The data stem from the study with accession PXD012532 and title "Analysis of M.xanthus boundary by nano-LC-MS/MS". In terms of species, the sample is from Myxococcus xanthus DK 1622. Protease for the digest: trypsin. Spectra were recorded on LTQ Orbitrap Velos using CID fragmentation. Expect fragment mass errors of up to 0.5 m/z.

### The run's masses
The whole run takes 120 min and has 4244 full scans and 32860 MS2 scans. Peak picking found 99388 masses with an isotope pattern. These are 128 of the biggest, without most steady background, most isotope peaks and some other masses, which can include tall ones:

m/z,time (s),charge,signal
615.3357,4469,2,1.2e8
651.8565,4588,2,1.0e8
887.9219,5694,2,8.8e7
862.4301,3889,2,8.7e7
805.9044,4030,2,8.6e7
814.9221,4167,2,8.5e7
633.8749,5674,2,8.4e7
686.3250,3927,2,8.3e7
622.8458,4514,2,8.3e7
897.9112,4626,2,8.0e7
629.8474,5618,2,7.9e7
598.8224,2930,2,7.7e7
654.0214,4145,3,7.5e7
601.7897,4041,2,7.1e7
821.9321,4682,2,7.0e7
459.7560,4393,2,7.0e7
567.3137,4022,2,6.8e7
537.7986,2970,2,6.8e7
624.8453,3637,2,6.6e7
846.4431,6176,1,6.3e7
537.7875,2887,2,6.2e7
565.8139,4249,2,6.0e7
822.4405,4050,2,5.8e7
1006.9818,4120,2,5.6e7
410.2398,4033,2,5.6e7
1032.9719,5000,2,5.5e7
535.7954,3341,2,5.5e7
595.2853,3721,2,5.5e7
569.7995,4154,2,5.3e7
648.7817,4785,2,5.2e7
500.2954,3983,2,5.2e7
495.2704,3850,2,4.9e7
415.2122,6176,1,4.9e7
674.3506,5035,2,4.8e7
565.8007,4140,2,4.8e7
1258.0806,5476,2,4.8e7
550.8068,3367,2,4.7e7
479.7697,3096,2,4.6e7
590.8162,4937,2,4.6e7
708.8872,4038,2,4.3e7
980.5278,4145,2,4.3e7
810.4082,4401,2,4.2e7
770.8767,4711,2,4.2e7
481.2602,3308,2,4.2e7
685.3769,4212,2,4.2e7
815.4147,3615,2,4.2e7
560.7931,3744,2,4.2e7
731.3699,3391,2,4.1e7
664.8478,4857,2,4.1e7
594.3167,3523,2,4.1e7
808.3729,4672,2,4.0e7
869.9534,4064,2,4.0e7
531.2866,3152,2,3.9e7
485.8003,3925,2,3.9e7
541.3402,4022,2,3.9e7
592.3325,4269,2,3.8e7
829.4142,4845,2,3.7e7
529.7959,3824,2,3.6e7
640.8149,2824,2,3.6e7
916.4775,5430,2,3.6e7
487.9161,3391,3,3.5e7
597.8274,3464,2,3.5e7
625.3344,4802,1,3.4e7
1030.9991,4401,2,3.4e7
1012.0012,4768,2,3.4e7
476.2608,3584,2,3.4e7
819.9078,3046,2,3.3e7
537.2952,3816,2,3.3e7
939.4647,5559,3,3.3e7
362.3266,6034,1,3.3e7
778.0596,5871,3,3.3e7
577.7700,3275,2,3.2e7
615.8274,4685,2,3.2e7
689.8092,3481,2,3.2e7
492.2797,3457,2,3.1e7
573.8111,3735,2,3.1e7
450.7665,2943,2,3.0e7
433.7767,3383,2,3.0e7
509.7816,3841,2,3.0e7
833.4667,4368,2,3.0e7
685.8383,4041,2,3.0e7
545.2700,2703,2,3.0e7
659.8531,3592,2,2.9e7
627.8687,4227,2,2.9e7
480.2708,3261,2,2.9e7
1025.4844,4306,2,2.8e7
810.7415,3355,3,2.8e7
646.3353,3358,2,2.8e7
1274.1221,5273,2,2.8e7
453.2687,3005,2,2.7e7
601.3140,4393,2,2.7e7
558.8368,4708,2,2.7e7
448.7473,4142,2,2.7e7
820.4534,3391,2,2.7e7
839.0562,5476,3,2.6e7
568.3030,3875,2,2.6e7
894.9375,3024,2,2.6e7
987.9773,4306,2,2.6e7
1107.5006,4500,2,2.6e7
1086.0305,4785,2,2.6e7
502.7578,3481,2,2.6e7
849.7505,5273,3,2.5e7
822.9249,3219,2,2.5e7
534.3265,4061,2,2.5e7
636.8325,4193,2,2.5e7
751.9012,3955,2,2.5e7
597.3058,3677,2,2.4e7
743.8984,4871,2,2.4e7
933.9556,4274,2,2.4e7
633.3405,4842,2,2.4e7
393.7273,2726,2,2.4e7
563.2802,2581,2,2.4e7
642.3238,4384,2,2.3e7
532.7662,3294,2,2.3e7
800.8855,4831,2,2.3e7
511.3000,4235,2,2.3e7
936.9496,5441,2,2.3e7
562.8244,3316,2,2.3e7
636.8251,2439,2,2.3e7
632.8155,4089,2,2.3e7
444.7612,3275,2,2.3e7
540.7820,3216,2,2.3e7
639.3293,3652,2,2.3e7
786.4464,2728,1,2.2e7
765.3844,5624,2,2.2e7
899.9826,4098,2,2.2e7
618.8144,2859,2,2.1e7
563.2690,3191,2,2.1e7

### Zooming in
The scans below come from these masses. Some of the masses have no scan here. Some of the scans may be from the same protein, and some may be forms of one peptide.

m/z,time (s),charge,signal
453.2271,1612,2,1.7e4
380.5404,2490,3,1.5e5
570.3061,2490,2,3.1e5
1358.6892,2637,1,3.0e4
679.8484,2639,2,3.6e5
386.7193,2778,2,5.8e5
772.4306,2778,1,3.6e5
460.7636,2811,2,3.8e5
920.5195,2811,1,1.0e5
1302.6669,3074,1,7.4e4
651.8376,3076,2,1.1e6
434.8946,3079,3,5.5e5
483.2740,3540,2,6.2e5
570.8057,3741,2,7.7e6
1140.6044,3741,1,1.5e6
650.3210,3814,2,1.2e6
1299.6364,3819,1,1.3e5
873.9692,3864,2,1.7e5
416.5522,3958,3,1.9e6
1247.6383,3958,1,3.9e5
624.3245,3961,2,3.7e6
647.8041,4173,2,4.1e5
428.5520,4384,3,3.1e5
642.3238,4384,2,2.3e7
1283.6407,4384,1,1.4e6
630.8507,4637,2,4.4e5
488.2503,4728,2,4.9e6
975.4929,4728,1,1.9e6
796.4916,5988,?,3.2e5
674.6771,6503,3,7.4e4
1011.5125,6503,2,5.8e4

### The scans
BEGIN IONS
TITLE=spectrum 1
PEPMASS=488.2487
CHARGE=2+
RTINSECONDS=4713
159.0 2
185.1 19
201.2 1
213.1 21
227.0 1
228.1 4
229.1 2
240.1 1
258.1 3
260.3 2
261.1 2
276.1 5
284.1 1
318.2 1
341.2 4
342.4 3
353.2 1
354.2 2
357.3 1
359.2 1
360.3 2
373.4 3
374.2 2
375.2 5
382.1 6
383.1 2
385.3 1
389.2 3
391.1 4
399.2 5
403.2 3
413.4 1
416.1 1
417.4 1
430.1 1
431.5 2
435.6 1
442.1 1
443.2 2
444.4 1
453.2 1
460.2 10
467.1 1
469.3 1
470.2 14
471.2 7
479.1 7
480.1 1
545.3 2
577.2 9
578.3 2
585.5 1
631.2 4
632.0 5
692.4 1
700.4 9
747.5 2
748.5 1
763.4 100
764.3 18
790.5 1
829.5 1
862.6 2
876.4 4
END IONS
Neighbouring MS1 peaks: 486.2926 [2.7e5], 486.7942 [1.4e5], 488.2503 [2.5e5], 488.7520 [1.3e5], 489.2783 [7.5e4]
Ion assignments:
  276.1 y2 +EK
  391.1 y3 +D
  577.2 y4 +W
  763.4 y5 +W
  876.4 y6 +L
  213.1 b2 +VL
  399.2 b3 +W
  700.4 b5 +WD
  258.1 y2-H2O
  185.1 a2
  578.3 y4 M+1
  764.3 y5 M+1
Candidates: {"VLWWDEK": "high, 99%"}
Source protein: DUF481 domain-containing protein (MXAN_6090, Q1CZE8)

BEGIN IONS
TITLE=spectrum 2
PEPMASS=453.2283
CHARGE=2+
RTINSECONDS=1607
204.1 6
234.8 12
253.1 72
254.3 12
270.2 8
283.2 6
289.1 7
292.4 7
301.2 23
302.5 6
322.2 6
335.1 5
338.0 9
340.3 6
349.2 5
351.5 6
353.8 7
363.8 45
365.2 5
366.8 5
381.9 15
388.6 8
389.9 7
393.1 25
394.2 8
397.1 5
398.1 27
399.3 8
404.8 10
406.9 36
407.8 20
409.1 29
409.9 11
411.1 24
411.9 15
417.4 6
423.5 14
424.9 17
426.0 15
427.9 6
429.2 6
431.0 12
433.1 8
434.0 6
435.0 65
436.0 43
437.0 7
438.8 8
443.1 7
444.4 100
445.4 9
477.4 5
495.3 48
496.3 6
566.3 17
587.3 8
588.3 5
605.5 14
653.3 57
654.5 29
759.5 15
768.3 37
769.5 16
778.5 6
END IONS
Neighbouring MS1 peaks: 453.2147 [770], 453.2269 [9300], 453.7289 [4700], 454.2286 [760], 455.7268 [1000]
Ion assignments:
  204.1 y2 +GK
  301.2 y3 +P
  398.1 y4 +P
  495.3 y5 +P
  566.3 y6 +A
  653.3 y7 +S
  768.3 y8 +D
  253.1 b2 +HD
  411.1 b4 +SA
  283.2 y3-H2O
  322.2 b3-H2O
  393.1 b4-H2O
  587.3 b6-H2O
  444.4 precursor-H2O^2
  394.2 b4-H2O M+1
  399.3 y4 M+1
  496.3 y5 M+1
  654.5 y7 M+1
  769.5 y8 M+1
Candidates: {"HDSAPPPGK": "high, 99%"}
Source protein: DUF481 domain-containing protein (MXAN_6090, Q1CZE8)

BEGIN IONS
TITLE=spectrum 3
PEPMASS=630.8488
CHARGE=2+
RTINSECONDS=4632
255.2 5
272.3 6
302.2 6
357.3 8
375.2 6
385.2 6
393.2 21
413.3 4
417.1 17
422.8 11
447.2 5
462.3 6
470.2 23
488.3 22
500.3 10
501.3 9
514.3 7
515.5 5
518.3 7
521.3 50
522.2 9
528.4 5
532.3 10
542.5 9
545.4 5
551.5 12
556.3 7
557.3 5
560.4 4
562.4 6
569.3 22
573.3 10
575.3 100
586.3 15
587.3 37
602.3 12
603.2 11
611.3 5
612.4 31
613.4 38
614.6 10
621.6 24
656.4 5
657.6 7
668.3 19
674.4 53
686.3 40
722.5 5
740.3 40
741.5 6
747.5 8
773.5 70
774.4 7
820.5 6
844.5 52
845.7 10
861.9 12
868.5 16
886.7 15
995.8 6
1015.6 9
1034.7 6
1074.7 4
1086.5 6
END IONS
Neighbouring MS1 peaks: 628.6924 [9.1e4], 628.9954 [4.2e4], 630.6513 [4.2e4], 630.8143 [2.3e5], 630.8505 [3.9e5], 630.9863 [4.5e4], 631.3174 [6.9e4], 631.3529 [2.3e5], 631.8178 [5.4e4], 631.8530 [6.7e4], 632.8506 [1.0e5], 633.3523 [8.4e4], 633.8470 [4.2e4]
Ion assignments:
  575.3 y5
  674.4 y6 +V
  773.5 y7 +V
  886.7 y8 +I
  1015.6 y9 +E
  375.2 b4
  488.3 b5 +I
  587.3 b6 +V
  686.3 b7 +V
  1086.5 b11
  656.4 y6-H2O
  470.2 b5-H2O
  569.3 b6-H2O
  668.3 b7-H2O
  774.4 y7 M+1
Candidates: {"SASEIVVPVFGR": "high, 98%"}
Source protein: GAF domain-containing protein (MXAN_3336, Q1D738)

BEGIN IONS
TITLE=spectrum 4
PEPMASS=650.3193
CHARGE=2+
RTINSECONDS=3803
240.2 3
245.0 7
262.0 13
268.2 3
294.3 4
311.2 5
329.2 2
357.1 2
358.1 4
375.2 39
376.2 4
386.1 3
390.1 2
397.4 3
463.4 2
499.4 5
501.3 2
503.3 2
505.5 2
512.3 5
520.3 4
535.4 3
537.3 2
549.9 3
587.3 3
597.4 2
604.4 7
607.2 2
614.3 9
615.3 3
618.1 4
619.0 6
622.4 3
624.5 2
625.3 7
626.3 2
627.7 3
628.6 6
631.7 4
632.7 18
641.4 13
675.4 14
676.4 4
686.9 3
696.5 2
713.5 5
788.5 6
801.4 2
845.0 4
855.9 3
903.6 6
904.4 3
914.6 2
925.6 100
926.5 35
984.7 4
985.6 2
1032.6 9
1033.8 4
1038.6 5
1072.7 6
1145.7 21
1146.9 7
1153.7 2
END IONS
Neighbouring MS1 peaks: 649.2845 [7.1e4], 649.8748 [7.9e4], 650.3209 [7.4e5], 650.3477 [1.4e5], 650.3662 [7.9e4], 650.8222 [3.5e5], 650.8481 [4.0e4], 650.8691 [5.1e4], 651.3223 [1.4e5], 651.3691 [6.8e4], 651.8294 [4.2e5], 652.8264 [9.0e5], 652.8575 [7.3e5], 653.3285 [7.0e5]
Ion assignments:
  329.2 y3 +GPR
  499.4 y5 +LG
  614.3 y6 +D
  713.5 y7 +V
  925.6 y9 +PD
  1038.6 y10 +L
  262.0 b2 +M[Oxidation]N
  375.2 b3 +L
  587.3 b5 +PD
  801.4 b7 +VD
  914.6 b8 +L
  311.2 y3-H2O
  597.4 y6-NH3
  696.5 y7-NH3
  358.1 b3-NH3
  641.4 precursor-H2O^2
  376.2 b3 M+1
  615.3 y6 M+1
  926.5 y9 M+1
Candidates: {"M[Oxidation]NLPDVDLGGPR": "high, 99%"}
Source protein: DUF481 domain-containing protein (MXAN_6090, Q1CZE8)

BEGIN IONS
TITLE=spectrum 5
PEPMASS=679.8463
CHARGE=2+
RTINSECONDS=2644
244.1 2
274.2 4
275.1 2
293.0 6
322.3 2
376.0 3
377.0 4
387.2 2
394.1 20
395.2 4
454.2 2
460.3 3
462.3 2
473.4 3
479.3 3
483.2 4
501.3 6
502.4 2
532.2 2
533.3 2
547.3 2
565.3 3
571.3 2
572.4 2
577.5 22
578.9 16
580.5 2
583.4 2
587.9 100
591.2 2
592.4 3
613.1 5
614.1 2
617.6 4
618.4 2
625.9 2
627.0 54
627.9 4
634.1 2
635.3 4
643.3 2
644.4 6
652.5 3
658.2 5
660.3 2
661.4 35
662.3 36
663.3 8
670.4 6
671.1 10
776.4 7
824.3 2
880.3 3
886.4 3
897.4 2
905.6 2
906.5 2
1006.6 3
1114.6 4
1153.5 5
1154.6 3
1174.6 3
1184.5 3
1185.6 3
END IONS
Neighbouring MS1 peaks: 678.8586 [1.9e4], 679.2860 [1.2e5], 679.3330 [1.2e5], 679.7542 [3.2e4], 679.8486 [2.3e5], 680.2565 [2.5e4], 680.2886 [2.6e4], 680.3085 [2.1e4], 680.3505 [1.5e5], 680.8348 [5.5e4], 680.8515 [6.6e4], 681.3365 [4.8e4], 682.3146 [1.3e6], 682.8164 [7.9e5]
Ion assignments:
  274.2 y2 +VR
  460.3 y4 +DA
  776.4 y7 +STQ
  1006.6 y9 +TE
  1174.6 y11 +PA
  587.9 y11^2
  644.4 y12^2 +L
  454.2 b5
  583.4 b6 +E
  670.4 b7 +S
  1184.5 b12
  571.3 y5-NH3
  578.9 y11-H2O^2
  565.3 b6-H2O
  671.1 precursor-H2O^2
Candidates: {"ALPATESTQDAVR": "high, 99%"}
Source protein: Probable cytosol aminopeptidase (pepA, Q1D2K4)

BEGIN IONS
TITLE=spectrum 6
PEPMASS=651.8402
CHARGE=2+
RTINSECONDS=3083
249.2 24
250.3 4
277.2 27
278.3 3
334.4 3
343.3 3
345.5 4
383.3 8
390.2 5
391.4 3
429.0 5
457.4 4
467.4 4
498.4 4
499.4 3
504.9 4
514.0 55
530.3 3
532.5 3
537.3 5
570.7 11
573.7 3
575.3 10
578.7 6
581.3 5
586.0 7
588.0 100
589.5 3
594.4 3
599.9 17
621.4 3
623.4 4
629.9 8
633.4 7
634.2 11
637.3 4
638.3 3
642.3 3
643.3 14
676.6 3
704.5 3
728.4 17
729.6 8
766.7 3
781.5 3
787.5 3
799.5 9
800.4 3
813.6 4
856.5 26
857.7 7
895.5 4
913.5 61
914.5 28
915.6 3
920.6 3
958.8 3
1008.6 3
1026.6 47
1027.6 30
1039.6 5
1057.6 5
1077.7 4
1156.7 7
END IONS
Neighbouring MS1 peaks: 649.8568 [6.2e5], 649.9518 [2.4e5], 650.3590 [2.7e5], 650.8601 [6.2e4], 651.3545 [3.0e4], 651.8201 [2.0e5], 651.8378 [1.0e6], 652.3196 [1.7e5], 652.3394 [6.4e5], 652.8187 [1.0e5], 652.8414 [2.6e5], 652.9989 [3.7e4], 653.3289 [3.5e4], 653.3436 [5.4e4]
Ion assignments:
  383.3 y3 +HVK
  498.4 y4 +D
  728.4 y6 +ET
  799.5 y7 +A
  856.5 y8 +G
  913.5 y9 +G
  457.4 y9^2
  1026.6 y10 +L
  514.0 y10^2
  570.7 y11^2 +L
  277.2 b2 +YL
  575.3 b6
  704.5 b7 +E
  920.6 b9 +TD
  1057.6 b10 +H
  1156.7 b11 +V
  581.3 y5-H2O
  781.5 y7-H2O
  895.5 y9-H2O
  1008.6 y10-H2O
  787.5 b8-H2O
  1039.6 b10-H2O
  249.2 a2
  729.6 y6 M+1
  800.4 y7 M+1
  857.7 y8 M+1
  914.5 y9 M+1
  1027.6 y10 M+1
Candidates: {"YLLGGAETDHVK": "high, 99%"}
Source protein: DUF481 domain-containing protein (MXAN_6090, Q1CZE8)

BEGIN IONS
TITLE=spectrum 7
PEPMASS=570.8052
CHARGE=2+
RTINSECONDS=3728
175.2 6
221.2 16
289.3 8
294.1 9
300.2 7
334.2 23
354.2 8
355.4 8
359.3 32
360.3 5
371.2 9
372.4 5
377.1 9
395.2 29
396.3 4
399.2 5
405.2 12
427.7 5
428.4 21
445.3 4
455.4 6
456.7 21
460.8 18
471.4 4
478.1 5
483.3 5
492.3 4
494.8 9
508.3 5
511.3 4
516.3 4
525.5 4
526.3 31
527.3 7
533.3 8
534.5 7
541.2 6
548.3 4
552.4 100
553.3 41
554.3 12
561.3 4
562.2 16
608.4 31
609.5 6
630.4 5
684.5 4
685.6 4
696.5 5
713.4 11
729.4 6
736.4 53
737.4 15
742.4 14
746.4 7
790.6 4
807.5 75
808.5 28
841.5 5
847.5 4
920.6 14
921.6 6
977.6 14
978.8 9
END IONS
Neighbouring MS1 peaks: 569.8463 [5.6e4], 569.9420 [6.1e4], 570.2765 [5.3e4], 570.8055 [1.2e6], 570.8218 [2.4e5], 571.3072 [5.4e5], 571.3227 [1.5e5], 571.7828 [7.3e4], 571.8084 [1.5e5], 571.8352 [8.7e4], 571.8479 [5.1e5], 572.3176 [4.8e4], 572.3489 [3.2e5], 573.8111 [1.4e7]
Ion assignments:
  294.1 y2 +FK
  395.2 y3 +T
  608.4 y5 +NV
  736.4 y6 +Q
  807.5 y7 +A
  920.6 y8 +L
  460.8 y8^2
  977.6 y9 +G
  221.2 b2 +YG
  334.2 b3 +L
  405.2 b4 +A
  533.3 b5 +Q
  746.4 b7 +NV
  847.5 b8 +T
  516.3 b5-NH3
  630.4 b6-NH3
  729.4 b7-NH3
  396.3 y3 M+1
  609.5 y5 M+1
  737.4 y6 M+1
  808.5 y7 M+1
  921.6 y8 M+1
Candidates: {"YGLAQNVTFK": "high, 99%"}
Source protein: DUF481 domain-containing protein (MXAN_6090, Q1CZE8)

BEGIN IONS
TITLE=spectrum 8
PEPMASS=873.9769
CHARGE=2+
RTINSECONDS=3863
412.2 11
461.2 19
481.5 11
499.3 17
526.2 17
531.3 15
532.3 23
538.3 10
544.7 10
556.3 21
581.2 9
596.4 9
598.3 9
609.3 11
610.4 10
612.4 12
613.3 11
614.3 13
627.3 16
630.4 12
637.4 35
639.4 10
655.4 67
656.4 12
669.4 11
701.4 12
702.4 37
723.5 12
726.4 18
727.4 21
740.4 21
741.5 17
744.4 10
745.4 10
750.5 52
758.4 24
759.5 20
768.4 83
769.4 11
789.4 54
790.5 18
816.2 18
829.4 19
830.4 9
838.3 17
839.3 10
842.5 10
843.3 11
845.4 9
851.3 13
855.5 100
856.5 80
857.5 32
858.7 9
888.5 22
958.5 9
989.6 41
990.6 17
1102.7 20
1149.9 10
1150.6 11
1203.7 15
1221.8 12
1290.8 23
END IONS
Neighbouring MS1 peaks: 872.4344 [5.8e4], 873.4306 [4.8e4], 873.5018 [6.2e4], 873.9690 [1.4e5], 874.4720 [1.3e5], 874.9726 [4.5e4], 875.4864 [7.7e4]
Ion assignments:
  461.2 y4
  532.3 y5 +A
  702.4 y7 +GL
  789.4 y8 +S
  888.5 y9 +V
  989.6 y10 +T
  1203.7 y12 +TL
  1290.8 y13 +S
  758.4 b8
  958.5 b10 +TV
  526.2 b6-H2O
  740.4 b8-H2O
  842.5 b9-NH3
  627.3 b7-H2O or y6-H2O
  1102.7 y11 or b12
  790.5 y8 M+1
  990.6 y10 M+1
Candidates: {"LTGNASTLTVSGLASAQR": "high, 99%"}
Source protein: DUF481 domain-containing protein (MXAN_6090, Q1CZE8)

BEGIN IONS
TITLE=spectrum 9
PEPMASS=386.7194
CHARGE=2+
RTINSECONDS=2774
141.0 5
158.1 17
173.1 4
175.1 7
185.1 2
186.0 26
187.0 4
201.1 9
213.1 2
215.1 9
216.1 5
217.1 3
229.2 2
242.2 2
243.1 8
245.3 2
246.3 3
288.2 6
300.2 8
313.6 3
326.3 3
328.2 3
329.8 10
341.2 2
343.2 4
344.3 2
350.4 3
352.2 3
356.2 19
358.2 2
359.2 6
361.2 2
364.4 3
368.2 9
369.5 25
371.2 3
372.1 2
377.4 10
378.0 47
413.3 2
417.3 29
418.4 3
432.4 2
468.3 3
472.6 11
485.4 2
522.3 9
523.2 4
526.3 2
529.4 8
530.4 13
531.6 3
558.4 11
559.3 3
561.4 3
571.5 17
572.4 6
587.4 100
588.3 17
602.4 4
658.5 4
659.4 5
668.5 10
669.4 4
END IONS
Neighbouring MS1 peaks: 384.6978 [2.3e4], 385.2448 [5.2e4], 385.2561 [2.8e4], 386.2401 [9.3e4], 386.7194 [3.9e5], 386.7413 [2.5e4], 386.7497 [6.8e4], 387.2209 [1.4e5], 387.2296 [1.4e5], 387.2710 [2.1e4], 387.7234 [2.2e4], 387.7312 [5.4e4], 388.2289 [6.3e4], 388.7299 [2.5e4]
Ion assignments:
  175.1 y1 +R
  288.2 y2 +L
  417.3 y3 +E
  530.4 y4 +L
  587.4 y5 +G
  329.8 y6^2 +A
  186.0 b2 +NA
  243.1 b3 +G
  356.2 b4 +L
  215.1 a3
  158.1 a2 or y1-NH3
  378.0 precursor-H2O^2
  418.4 y3 M+1
  531.6 y4 M+1
  588.3 y5 M+1
Candidates: {"NAGLELR": "high, 99%"}
Source protein: DUF481 domain-containing protein (MXAN_6090, Q1CZE8)

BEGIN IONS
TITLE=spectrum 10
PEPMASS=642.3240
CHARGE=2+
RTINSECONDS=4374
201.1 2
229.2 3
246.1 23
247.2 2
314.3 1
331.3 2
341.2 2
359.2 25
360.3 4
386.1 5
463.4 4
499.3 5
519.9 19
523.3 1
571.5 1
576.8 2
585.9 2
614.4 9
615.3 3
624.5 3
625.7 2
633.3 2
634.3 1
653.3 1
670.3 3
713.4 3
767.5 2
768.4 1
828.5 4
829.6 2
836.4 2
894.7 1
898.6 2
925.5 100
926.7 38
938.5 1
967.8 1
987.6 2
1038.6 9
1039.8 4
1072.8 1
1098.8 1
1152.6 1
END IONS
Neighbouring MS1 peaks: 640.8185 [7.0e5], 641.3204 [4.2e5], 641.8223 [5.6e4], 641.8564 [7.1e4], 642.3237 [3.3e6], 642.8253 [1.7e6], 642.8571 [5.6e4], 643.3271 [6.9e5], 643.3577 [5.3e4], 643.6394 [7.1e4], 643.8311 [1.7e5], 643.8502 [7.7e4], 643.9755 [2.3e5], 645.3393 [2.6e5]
Against scan 4, the neutral mass is about 15.99 Da lighter. Recurring here: that scan's y5, y6, y7, y9 and y10. Shifted by that mass: that scan's b2 to 246.1, b3 to 359.2.
Ion assignments:
  386.1 y4
  499.3 y5 +L
  614.4 y6 +D
  713.4 y7 +V
  828.5 y8 +D
  925.5 y9 +P
  463.4 y9^2
  1038.6 y10 +L
  519.9 y10^2
  246.1 b2 +MN
  359.2 b3 +L
  670.3 b6 +PDV
  229.2 b2-NH3
  341.2 b3-H2O
  633.3 precursor-H2O^2
  360.3 b3 M+1
  615.3 y6 M+1
  829.6 y8 M+1
  926.7 y9 M+1
  1039.8 y10 M+1
Candidates: {"MNLPDVDLGGPR": "high, 99%"}
Source protein: DUF481 domain-containing protein (MXAN_6090, Q1CZE8)

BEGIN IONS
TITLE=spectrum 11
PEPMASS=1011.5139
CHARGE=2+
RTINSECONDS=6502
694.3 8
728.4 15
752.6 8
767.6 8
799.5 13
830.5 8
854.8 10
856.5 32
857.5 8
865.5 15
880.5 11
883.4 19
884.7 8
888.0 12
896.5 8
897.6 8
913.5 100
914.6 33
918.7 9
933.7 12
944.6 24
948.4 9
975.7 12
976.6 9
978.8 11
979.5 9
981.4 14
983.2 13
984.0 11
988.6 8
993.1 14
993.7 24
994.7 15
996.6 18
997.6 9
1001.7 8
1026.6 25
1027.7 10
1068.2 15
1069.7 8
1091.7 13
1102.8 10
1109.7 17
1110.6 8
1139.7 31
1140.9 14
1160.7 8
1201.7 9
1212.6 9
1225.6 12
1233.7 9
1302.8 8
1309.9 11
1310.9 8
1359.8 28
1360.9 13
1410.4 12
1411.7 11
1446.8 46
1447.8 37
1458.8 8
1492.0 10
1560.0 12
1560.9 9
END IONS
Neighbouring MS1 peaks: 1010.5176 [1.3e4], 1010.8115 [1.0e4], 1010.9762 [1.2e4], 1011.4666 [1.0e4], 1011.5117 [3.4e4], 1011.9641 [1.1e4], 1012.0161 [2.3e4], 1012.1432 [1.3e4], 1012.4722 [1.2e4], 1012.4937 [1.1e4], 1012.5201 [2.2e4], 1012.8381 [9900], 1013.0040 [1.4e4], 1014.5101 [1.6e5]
Relative to scan 6, the neutral mass is about 719.35 Da heavier. The peaks in common include scan 6's y6, y7, y8, y9 and y10. Shifted by that mass: scan 6's b2 to 996.6 (b9 here).
Ion assignments:
  728.4 y6
  799.5 y7 +A
  856.5 y8 +G
  913.5 y9 +G
  1026.6 y10 +L
  1139.7 y11 +L
  1302.8 y12 +Y
  1359.8 y13 +G
  1446.8 y14 +S
  1560.0 y15 +I
  883.4 b8
  996.6 b9 +L
  1109.7 b10 +L
  896.5 y9-NH3
  865.5 b8-H2O
  1091.7 b10-H2O
  857.5 y8 M+1
  914.6 y9 M+1
  997.6 b9 M+1
  1027.7 y10 M+1
  1110.6 b10 M+1
  1140.9 y11 M+1
  1360.9 y13 M+1
  1447.8 y14 M+1
  1560.9 y15 M+1
Candidates: {"FTDVISGYLLGGAETDHVK": "high, 99%"}
Source protein: DUF481 domain-containing protein (MXAN_6090, Q1CZE8)

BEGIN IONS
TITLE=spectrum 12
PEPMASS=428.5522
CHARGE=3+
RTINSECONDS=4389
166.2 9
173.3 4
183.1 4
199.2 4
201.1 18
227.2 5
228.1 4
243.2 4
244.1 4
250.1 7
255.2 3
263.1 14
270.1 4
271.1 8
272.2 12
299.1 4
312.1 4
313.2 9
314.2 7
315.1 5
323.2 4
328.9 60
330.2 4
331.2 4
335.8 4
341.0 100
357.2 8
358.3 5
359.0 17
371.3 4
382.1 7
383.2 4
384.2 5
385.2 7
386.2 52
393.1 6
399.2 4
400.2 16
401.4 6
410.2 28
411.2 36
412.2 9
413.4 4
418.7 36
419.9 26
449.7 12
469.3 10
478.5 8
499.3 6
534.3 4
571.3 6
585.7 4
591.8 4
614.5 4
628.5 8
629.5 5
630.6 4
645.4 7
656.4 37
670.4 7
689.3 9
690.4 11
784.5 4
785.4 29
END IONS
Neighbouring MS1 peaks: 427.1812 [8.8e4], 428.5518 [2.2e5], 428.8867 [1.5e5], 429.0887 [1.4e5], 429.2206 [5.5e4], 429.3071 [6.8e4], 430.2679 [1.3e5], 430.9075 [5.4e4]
Same neutral mass as scan 10, in a different charge state and at about the same time. The peaks in common include that scan's b3, b6, y4 and y5.
Ion assignments:
  272.2 y2 +PR
  328.9 y3 +G
  386.2 y4 +G
  499.3 y5 +L
  357.2 y7^2 +VD
  359.0 b3 +MNL
  571.3 b5 +PD
  670.4 b6 +V
  785.4 b7 +D
  449.7 b8^2 +L
  341.0 b3-H2O
  469.3 b9-H2O^2
  331.2 a3
Candidates: {"MNLPDVDLGGPR": "high, 99%"}
Source protein: DUF481 domain-containing protein (MXAN_6090, Q1CZE8)

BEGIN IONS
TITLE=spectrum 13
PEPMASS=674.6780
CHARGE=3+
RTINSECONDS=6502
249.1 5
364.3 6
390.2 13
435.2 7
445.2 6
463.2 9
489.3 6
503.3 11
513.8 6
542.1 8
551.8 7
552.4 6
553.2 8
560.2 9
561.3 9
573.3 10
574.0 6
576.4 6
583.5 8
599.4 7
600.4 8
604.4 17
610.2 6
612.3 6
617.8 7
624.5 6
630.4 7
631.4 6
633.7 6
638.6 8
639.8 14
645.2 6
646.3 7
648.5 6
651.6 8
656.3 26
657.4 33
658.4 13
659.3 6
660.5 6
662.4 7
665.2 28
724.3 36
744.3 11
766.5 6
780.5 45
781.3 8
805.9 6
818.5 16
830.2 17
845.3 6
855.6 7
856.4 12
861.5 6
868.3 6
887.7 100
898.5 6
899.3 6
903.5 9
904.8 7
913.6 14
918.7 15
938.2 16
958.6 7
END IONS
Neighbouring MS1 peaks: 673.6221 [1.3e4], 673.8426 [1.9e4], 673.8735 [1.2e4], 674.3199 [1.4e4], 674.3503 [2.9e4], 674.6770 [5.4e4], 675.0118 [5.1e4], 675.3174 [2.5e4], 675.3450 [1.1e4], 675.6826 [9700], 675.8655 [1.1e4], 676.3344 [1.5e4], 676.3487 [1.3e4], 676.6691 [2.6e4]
Against scan 6, the neutral mass is about 719.35 Da heavier. The peaks in common include scan 6's y8, y9 and y10^2.
Ion assignments:
  599.4 y5
  856.4 y8 +GAE
  913.6 y9 +G
  513.8 y10^2 +L
  724.3 y14^2
  780.5 y15^2 +I
  830.2 y16^2 +V
  887.7 y17^2 +D
  938.2 y18^2 +T
  249.1 b2 +FT
  364.3 b3 +D
  463.2 b4 +V
  576.4 b5 +I
  612.3 b12^2
  561.3 y11-H2O^2
  445.2 b4-H2O
Candidates: {"FTDVISGYLLGGAETDHVK": "high, 99%"}
Source protein: DUF481 domain-containing protein (MXAN_6090, Q1CZE8)

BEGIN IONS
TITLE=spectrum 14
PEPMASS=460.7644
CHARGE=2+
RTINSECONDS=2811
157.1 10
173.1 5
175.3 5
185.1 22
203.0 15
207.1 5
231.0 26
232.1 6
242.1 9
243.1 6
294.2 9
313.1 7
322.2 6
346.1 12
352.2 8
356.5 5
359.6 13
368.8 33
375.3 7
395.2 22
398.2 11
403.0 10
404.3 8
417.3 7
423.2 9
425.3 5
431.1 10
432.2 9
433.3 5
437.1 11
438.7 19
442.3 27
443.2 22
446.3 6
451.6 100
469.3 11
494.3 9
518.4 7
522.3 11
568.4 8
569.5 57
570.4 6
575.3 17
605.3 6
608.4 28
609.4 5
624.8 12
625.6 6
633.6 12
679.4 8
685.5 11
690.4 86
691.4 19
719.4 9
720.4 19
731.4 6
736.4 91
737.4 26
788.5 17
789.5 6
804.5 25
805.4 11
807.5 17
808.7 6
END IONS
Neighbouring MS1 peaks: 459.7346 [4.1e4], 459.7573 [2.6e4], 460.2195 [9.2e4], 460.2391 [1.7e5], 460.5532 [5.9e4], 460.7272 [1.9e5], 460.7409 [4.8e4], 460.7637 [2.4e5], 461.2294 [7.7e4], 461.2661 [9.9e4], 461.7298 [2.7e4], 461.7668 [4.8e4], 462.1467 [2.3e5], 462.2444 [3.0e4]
Against scan 7, the neutral mass is about 220.08 Da lighter. Recurring here: that scan's y2, y3, y5, y6 and y7. Shifted by that mass: that scan's b4 to 185.1 (b2 here), b5 to 313.1 (b3 here).
Ion assignments:
  294.2 y2 +FK
  395.2 y3 +T
  494.3 y4 +V
  608.4 y5 +N
  736.4 y6 +Q
  368.8 y6^2
  807.5 y7 +A
  404.3 y7^2
  185.1 b2 +LA
  313.1 b3 +Q
  719.4 y6-NH3
  157.1 a2
  451.6 precursor-H2O^2
  737.4 y6 M+1
  808.7 y7 M+1
Candidates: {"LAQNVTFK": "high, 99%"}
Source protein: DUF481 domain-containing protein (MXAN_6090, Q1CZE8)

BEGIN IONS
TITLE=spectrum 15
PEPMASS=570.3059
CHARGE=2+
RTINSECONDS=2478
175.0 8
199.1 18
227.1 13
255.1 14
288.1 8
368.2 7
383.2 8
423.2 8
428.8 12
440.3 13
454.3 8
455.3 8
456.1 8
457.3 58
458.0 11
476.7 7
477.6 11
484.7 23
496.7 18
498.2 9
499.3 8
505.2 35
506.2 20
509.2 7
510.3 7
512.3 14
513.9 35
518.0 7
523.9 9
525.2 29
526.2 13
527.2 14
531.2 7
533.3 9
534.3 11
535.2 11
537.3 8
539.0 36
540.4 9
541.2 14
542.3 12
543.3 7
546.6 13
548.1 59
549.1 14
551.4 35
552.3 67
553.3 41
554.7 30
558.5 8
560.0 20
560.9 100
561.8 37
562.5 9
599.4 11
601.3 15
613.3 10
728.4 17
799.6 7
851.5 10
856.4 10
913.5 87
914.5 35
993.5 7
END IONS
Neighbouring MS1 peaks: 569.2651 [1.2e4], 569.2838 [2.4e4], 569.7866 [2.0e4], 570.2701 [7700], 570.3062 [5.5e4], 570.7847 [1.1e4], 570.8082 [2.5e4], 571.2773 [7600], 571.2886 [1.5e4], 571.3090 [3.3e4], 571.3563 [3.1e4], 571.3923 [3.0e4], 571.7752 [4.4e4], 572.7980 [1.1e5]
Compared with scan 6, this peptide measures about 163.07 Da lighter. Shared peaks include scan 6's y3, y4, y6, y7, y8, y9, y9^2 and y10^2. Shifted by that mass: scan 6's b7 to 541.2 (b6 here), b11 to 993.5 (b10 here).
Ion assignments:
  383.2 y3 +HVK
  498.2 y4 +D
  599.4 y5 +T
  728.4 y6 +E
  799.6 y7 +A
  856.4 y8 +G
  428.8 y8^2
  913.5 y9 +G
  457.3 y9^2
  513.9 y10^2 +L
  227.1 b2 +LL
  541.2 b6
  993.5 b10
  199.1 a2
  560.9 precursor-H2O^2
  914.5 y9 M+1
Candidates: {"LLGGAETDHVK": "high, 99%"}
Source protein: DUF481 domain-containing protein (MXAN_6090, Q1CZE8)

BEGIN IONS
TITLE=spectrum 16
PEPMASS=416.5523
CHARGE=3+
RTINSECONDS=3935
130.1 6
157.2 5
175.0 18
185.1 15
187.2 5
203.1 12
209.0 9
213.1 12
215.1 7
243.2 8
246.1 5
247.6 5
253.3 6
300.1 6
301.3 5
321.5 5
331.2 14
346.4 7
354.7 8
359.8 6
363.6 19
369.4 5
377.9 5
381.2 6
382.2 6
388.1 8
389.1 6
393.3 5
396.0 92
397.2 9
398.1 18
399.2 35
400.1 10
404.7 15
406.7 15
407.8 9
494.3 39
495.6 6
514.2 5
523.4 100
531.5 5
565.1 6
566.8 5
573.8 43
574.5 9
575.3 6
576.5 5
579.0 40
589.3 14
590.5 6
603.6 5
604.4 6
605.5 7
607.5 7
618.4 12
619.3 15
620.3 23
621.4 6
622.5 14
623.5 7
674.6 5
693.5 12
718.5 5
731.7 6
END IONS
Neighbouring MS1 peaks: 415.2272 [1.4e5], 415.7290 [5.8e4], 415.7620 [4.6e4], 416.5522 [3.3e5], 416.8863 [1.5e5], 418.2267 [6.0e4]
Ion assignments:
  331.2 y3 +AIK
  494.3 y4 +Y
  607.5 y5 +I
  523.4 y8^2 +DHW
  573.8 y9^2 +T
  203.1 b2 +TT
  185.1 b2-H2O
  300.1 b3-H2O
  175.0 a2
Candidates: {"TTDHWIYAIK": "high, 99%"}
Source protein: DUF481 domain-containing protein (MXAN_6090, Q1CZE8)

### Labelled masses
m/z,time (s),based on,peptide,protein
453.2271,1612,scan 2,HDSAPPPGK,DUF481 domain-containing protein (Q1CZE8)
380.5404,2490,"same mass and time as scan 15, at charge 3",LLGGAETDHVK,DUF481 domain-containing protein (Q1CZE8)
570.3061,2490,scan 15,LLGGAETDHVK,DUF481 domain-containing protein (Q1CZE8)
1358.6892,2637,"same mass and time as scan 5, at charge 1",ALPATESTQDAVR,pepA
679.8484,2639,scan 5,ALPATESTQDAVR,pepA
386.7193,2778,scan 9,NAGLELR,DUF481 domain-containing protein (Q1CZE8)
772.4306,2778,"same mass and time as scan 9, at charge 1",NAGLELR,DUF481 domain-containing protein (Q1CZE8)
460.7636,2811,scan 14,LAQNVTFK,DUF481 domain-containing protein (Q1CZE8)
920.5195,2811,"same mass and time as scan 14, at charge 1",LAQNVTFK,DUF481 domain-containing protein (Q1CZE8)
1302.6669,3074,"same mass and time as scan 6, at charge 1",YLLGGAETDHVK,DUF481 domain-containing protein (Q1CZE8)
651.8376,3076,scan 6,YLLGGAETDHVK,DUF481 domain-containing protein (Q1CZE8)
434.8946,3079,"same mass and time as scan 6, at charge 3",YLLGGAETDHVK,DUF481 domain-containing protein (Q1CZE8)
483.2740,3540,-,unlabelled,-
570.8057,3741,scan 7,YGLAQNVTFK,DUF481 domain-containing protein (Q1CZE8)
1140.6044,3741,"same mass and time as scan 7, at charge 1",YGLAQNVTFK,DUF481 domain-containing protein (Q1CZE8)
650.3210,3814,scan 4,M[Oxidation]NLPDVDLGGPR,DUF481 domain-containing protein (Q1CZE8)
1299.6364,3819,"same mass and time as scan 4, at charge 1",M[Oxidation]NLPDVDLGGPR,DUF481 domain-containing protein (Q1CZE8)
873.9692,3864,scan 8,LTGNASTLTVSGLASAQR,DUF481 domain-containing protein (Q1CZE8)
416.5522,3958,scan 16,TTDHWIYAIK,DUF481 domain-containing protein (Q1CZE8)
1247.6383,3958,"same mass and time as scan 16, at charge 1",TTDHWIYAIK,DUF481 domain-containing protein (Q1CZE8)
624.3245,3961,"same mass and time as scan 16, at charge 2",TTDHWIYAIK,DUF481 domain-containing protein (Q1CZE8)
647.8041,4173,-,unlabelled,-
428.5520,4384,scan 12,MNLPDVDLGGPR,DUF481 domain-containing protein (Q1CZE8)
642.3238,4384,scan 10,MNLPDVDLGGPR,DUF481 domain-containing protein (Q1CZE8)
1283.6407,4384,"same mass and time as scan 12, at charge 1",MNLPDVDLGGPR,DUF481 domain-containing protein (Q1CZE8)
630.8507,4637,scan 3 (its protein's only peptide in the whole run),SASEIVVPVFGR,GAF domain-containing protein (Q1D738) (rests on one peptide)
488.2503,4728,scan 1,VLWWDEK,DUF481 domain-containing protein (Q1CZE8)
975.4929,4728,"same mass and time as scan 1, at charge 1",VLWWDEK,DUF481 domain-containing protein (Q1CZE8)
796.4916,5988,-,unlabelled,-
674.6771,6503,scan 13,FTDVISGYLLGGAETDHVK,DUF481 domain-containing protein (Q1CZE8)
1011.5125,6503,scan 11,FTDVISGYLLGGAETDHVK,DUF481 domain-containing protein (Q1CZE8)

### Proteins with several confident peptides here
- Scans 1, 2, 4, 6, 7, 8, 9, 10, 11, 12, 13, 14, 15 and 16: 11 peptides of DUF481 domain-containing protein (MXAN_6090, Q1CZE8). These scans cover residues 107-134, 160-166, 171-189, 203-209, 239-250, 257-266 and 307-315 of its 330 residues.